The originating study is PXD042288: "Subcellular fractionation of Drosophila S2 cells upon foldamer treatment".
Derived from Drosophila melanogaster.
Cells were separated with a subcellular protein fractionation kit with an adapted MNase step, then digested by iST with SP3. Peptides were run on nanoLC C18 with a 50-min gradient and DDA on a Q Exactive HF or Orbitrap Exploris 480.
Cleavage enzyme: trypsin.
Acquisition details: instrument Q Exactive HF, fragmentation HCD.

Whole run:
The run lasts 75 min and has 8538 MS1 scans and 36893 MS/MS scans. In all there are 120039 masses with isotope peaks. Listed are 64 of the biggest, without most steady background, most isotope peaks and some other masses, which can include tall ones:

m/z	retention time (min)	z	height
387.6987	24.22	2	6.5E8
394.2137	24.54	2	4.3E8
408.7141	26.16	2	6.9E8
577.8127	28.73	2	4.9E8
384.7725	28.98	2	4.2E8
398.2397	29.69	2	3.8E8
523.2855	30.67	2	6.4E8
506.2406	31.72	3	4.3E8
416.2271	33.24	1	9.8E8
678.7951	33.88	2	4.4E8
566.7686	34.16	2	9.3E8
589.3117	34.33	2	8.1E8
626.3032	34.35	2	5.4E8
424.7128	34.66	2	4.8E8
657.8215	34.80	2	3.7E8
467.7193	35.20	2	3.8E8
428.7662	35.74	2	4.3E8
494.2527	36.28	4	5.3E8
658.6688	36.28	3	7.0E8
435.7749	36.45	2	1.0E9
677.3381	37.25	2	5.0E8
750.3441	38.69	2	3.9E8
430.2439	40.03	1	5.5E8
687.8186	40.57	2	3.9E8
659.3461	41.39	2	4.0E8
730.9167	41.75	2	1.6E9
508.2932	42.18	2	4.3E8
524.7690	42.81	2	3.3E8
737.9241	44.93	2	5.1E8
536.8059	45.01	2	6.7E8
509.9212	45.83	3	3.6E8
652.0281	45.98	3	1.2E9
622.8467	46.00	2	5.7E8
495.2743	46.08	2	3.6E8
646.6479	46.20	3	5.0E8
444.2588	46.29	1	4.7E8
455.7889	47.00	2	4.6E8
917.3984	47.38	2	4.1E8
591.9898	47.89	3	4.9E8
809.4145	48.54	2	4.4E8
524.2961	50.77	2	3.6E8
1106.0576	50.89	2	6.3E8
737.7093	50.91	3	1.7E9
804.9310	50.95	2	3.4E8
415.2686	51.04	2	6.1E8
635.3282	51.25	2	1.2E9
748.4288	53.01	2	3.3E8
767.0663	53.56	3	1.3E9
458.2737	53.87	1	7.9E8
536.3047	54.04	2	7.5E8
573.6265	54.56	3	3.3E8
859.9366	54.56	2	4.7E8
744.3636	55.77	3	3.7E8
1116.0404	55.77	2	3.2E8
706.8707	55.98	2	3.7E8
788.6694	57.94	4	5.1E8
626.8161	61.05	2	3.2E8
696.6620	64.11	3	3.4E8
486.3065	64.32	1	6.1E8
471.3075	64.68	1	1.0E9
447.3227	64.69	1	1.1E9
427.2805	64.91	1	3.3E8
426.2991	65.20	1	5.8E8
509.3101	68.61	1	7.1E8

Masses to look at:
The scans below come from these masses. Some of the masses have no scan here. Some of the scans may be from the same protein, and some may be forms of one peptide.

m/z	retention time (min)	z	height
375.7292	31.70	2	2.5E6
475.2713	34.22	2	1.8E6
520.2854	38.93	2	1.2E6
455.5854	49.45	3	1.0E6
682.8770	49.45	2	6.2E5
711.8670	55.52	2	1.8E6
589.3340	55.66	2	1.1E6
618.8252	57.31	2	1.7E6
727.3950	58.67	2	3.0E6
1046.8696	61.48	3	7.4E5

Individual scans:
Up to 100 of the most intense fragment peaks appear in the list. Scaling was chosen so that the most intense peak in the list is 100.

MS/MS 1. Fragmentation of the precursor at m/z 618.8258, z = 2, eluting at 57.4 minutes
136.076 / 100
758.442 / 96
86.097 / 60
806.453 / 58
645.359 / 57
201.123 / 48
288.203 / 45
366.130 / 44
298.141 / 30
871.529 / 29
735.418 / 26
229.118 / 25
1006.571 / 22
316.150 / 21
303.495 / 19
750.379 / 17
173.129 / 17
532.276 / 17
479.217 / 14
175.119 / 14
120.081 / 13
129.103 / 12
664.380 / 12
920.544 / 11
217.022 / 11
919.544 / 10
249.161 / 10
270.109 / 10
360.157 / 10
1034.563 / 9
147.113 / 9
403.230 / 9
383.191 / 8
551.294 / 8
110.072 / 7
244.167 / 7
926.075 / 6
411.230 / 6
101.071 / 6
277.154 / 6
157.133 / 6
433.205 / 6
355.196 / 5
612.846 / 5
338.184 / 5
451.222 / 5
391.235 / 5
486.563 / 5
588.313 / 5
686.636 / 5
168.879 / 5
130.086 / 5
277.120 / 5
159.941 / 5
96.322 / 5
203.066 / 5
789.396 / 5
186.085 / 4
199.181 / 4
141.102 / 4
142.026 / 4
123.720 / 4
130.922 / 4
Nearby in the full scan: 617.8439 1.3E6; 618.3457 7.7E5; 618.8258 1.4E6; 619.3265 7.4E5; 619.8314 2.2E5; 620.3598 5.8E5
Labelled peaks: {"Imm-L/I": 86.097, "Imm-Y": 136.076, "y1": 175.119, "b2": 203.066, "internal YI-CO": 249.161, "internal YI": 277.154, "y2": 288.203, "b3": 366.130, "y3": 403.230, "a4": 451.222, "b4": 479.217, "y4": 532.276, "y5": 645.359, "y6": 758.442, "y7": 871.529}
Top hit: SDYILLEDLR
Assignment confidence: high, 99%
Source protein: CHK domain ov2 (CHKov2, Q9VBS0)
Probably co-isolated: DLSIAALNVYR [z=2] - b2 229.118, b3 316.150, y2 338.184, y4 551.294, y5 664.380, y6 735.418, y7 806.453, y9 1006.571

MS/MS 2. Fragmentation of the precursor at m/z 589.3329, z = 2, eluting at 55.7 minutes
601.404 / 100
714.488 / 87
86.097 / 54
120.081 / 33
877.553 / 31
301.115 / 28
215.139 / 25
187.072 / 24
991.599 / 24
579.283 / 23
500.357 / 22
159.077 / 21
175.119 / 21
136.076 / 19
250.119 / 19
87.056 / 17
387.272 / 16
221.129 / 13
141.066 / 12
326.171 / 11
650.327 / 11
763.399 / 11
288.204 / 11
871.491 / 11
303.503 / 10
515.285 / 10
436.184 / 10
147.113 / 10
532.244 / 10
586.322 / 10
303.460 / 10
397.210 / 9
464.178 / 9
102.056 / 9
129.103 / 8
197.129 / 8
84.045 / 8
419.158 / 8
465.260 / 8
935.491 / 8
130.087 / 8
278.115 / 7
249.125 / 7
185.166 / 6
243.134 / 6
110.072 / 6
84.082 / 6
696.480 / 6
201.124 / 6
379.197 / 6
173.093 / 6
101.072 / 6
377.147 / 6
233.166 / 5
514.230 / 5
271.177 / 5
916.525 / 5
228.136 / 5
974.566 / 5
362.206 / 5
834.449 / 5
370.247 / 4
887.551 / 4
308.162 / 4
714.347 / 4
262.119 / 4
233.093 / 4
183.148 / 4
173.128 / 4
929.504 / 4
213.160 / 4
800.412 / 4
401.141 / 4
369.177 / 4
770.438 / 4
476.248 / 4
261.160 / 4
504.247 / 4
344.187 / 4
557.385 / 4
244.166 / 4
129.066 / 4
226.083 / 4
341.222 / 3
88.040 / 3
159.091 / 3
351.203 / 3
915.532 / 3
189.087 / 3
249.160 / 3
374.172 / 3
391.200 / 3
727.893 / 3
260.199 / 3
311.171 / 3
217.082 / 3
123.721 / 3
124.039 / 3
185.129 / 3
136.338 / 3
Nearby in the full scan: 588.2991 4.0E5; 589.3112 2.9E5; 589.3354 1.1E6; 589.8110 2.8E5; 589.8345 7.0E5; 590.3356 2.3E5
Labelled peaks: {"Imm-E-H2O": 84.045, "Imm-L/I": 86.097, "Imm-N": 87.056, "Imm-E": 102.056, "Imm-Y": 136.076, "a2": 159.077, "y1": 175.119, "internal IV-CO": 185.166, "b2": 187.072, "internal LT-H2O": 197.129, "internal IV": 213.160, "internal LT": 215.139, "internal NY-CO": 250.119, "y2-NH3": 271.177, "internal NY": 278.115, "y2": 288.204, "b3": 301.115, "y3-NH3": 370.247, "y3": 387.272, "internal NYL": 391.200, "a4": 436.184, "b4": 464.178, "y4": 500.357, "y5": 601.404, "y6-H2O": 696.480, "y6": 714.488, "y7": 877.553, "y8-NH3": 974.566, "y8": 991.599}
Top hit: GENYLTIVLR
Assignment confidence: high, 99%
Source protein: CHK domain ov2 (CHKov2, Q9VBS0)

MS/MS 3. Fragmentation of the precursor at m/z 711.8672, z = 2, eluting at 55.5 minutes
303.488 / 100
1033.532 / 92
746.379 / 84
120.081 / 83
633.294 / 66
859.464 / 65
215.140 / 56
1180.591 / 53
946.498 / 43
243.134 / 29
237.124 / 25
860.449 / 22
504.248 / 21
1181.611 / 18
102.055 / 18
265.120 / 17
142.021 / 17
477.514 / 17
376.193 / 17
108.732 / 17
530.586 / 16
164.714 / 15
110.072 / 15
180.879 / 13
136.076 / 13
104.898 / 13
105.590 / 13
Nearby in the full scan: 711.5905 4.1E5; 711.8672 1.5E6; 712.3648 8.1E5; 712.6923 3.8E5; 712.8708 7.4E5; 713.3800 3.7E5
Labelled peaks: {"a1": 102.055, "Imm-F": 120.081, "a2": 215.140, "b2": 243.134, "y3": 376.193, "y4": 504.248, "y5": 633.294, "y6": 746.379, "y7": 859.464, "y8": 946.498, "y9": 1033.532, "y10": 1180.591}
Top hit: ELFSSLLEQSNR
Assignment confidence: high, 99%
Source protein: CHK domain ov2 (CHKov2, Q9VBS0)

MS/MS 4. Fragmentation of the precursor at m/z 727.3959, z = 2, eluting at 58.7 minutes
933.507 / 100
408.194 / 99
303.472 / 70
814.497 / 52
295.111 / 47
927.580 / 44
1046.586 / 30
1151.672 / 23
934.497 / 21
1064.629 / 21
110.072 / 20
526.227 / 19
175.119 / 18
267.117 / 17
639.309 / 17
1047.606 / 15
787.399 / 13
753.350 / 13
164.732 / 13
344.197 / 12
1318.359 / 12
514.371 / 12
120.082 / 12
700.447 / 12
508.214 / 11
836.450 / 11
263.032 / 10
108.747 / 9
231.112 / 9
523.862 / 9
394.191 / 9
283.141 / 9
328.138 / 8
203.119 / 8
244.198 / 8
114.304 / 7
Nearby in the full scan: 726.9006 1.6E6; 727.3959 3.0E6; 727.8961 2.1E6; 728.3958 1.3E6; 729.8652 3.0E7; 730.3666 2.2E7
Labelled peaks: {"Imm-F": 120.082, "b2-CH4SO": 231.112, "a2": 267.117, "b2": 295.111, "b3-CH4SO": 344.197, "b3": 408.194, "y7": 836.450, "y8": 933.507, "y9": 1046.586}
Top hit: M(ox)FLLPAYVDQIK
Assignment confidence: low, 55%
Not ruled out: something unlisted [low, 45%]
Source protein: CHK domain ov2 (CHKov2, Q9VBS0), if the peptide is right

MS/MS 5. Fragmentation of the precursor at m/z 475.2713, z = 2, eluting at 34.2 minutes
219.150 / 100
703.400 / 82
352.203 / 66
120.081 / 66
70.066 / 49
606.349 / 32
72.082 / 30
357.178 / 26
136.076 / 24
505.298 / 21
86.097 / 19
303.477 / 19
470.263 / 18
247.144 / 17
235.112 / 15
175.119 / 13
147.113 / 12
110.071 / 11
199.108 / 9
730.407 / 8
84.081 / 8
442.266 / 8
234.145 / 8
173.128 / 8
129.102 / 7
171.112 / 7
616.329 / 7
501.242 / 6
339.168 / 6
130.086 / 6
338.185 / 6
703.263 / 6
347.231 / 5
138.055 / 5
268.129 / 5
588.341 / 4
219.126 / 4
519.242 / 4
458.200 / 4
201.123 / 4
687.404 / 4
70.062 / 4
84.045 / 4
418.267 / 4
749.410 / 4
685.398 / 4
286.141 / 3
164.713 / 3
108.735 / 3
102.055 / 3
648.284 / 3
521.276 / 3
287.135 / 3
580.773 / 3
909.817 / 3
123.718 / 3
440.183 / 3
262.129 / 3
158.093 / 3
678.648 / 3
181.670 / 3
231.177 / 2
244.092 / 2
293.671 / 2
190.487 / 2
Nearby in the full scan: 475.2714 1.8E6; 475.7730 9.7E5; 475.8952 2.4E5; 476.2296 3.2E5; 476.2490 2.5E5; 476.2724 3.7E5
Labelled peaks: {"Imm-P": 70.066, "Imm-V": 72.082, "Imm-K-NH3": 84.081, "Imm-L/I": 86.097, "Imm-F": 120.081, "y1-H2O": 129.102, "y1-NH3": 130.086, "y1": 147.113, "internal PT-CO": 171.112, "internal PT": 199.108, "y4-NH3(2+)": 201.123, "a2": 219.150, "y2": 234.145, "b2": 247.144, "internal PTS-H2O": 268.129, "internal PTS": 286.141, "y3": 347.231, "y7(2+)": 352.203, "internal PTSA": 357.178, "y4": 418.267, "internal PTSAI": 470.263, "y5": 505.298, "y6-H2O": 588.341, "y6": 606.349, "y7-H2O": 685.398, "y7": 703.400}
Top hit: FVPTSAISK
Assignment confidence: high, 99%
Source protein: CHK domain ov2 (CHKov2, Q9VBS0)

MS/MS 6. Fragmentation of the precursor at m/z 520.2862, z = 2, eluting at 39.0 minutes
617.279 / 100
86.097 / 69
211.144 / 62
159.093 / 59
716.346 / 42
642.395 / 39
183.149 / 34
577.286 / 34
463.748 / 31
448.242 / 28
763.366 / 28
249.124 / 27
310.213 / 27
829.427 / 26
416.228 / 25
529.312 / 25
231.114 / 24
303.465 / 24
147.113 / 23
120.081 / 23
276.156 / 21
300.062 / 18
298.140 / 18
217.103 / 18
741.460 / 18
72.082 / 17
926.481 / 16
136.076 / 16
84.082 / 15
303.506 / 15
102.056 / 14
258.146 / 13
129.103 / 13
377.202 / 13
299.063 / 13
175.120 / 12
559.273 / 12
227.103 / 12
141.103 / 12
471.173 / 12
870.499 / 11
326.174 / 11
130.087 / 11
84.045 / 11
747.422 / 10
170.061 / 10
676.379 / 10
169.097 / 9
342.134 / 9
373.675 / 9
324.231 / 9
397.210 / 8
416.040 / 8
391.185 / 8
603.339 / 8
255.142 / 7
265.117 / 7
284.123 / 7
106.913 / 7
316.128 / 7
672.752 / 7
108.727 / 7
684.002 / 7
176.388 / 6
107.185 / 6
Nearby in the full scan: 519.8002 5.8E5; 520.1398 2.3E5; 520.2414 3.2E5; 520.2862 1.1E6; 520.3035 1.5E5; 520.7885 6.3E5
Labelled peaks: {"Imm-V": 72.082, "Imm-E-H2O": 84.045, "Imm-K-NH3": 84.082, "Imm-L/I": 86.097, "Imm-E": 102.056, "y1-H2O": 129.103, "y1-NH3": 130.087, "y1": 147.113, "a2": 183.149, "b2": 211.144, "y2-H2O": 258.146, "y2": 276.156, "internal PLV": 310.213, "b3": 324.231, "internal VPE": 326.174, "y3": 391.185, "y8(2+)": 463.748, "internal PEDE": 471.173, "y5": 617.279, "y6": 716.346, "y7": 829.427, "y8": 926.481}
Top hit: IPLVPEDEK
Assignment confidence: high, 99%
Source protein: CHK domain ov2 (CHKov2, Q9VBS0)
Probably co-isolated: EFWEATEK [z=2] - y3 377.202, y4 448.242, y5 577.286, y6 763.366

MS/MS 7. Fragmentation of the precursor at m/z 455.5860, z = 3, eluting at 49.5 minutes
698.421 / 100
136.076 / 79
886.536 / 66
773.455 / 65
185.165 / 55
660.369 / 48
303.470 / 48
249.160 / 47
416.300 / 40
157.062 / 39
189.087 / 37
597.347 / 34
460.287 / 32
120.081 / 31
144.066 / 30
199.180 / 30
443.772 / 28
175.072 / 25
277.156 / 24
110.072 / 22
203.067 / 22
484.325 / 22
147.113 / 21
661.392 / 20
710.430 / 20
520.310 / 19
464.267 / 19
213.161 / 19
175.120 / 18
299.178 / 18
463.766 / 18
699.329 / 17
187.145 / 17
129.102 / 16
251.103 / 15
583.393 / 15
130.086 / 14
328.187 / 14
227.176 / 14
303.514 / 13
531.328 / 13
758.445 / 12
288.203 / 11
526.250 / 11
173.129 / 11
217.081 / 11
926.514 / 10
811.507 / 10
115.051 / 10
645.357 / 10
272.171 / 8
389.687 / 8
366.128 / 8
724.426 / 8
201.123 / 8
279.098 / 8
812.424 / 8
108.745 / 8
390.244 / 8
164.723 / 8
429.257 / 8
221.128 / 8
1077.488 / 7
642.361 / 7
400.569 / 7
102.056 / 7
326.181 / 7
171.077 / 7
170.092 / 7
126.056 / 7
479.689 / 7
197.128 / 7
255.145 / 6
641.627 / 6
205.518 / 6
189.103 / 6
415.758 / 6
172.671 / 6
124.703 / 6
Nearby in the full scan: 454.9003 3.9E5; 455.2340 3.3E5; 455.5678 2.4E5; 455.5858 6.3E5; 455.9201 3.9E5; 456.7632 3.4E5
Against scan 1, the neutral mass is about 128.10 Da heavier. Shared peaks include scan 1's b2 and b3. Shifted by that mass: scan 1's y2 to 416.300 (y3 here), y3 to 531.328 (y4 here), y4 to 660.369 (y5 here), y5 to 773.455 (y6 here), y6 to 886.536 (y7 here).
Labelled peaks: {"Imm-E": 102.056, "y1-H2O": 129.102, "y1-NH3": 130.086, "Imm-Y": 136.076, "y1": 147.113, "a2": 175.072, "b2": 203.067, "b3": 366.128, "y3": 416.300, "y7(2+)": 443.772, "y4": 531.328, "y5-H2O": 642.361, "y5": 660.369, "y6": 773.455, "y7": 886.536}
Top hit: SDYILLEDLRK
Assignment confidence: high, 99%
Source protein: CHK domain ov2 (CHKov2, Q9VBS0)

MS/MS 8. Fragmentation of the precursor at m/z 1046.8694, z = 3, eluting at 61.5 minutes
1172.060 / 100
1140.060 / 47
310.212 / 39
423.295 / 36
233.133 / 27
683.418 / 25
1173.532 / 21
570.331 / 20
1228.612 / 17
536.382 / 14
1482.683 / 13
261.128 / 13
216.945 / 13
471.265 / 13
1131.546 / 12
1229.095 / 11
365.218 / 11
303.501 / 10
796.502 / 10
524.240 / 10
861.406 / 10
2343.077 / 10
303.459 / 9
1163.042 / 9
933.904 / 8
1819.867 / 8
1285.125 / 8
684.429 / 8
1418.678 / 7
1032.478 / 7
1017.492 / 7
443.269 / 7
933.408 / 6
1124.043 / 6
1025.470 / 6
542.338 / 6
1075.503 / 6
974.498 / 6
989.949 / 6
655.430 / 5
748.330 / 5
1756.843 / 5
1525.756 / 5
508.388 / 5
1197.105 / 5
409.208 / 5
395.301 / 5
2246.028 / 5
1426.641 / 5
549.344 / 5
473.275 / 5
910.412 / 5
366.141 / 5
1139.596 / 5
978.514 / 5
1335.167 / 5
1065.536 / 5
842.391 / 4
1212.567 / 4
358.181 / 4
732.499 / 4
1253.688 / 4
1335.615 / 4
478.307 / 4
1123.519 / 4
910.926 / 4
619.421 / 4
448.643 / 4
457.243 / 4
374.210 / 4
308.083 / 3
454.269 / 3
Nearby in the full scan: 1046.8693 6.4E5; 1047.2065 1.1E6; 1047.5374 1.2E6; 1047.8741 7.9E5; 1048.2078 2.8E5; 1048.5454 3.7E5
Labelled peaks: {"a2": 233.133, "b2": 261.128, "internal PIV": 310.212, "b3": 358.181, "y3": 365.218, "internal PPDV": 409.208, "internal LPIV": 423.295, "a4": 443.269, "b4": 471.265, "y4": 478.307, "internal PPDVD": 524.240, "internal PIVLL": 536.382, "a5": 542.338, "y5": 549.344, "b5": 570.331, "b6-CH4SO": 619.421, "b6": 683.418, "b7-CH4SO": 732.499, "b7": 796.502, "y19(2+)": 1017.492, "y10": 1065.536, "y21(2+)": 1123.519, "y22-CH4SO(2+)": 1140.060, "y22-H2O(2+)": 1163.042, "y22(2+)": 1172.060, "y11": 1212.567, "y23(2+)": 1228.612, "y24(2+)": 1285.125, "y14": 1482.683, "y17": 1819.867, "y21": 2246.028, "y22": 2343.077}
Top hit: M(ox)LPIVLLPPDVDSHIGNVM(ox)GNSEEAIAFK
Assignment confidence: high, 99%
Source protein: CHK domain ov2 (CHKov2, Q9VBS0)

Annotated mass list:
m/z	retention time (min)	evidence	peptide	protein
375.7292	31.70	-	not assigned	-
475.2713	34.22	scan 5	FVPTSAISK	CHKov2
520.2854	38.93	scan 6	IPLVPEDEK	CHKov2
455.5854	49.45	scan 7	SDYILLEDLRK	CHKov2
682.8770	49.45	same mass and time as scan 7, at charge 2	SDYILLEDLRK	CHKov2
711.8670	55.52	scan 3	ELFSSLLEQSNR	CHKov2
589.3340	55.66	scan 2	GENYLTIVLR	CHKov2
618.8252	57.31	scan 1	SDYILLEDLR	CHKov2
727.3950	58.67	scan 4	M(ox)FLLPAYVDQIK (uncertain)	CHKov2, if the peptide is right
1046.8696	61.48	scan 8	M(ox)LPIVLLPPDVDSHIGNVM(ox)GNSEEAIAFK	CHKov2

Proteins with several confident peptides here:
- Scans 1, 2, 3, 5, 6, 7 and 8: 7 peptides of CHK domain ov2 (CHKov2, Q9VBS0). These scans cover residues 13-24, 32-50, 71-79, 128-138 and 354-382 of its 409 residues. Scan 4 may belong here too.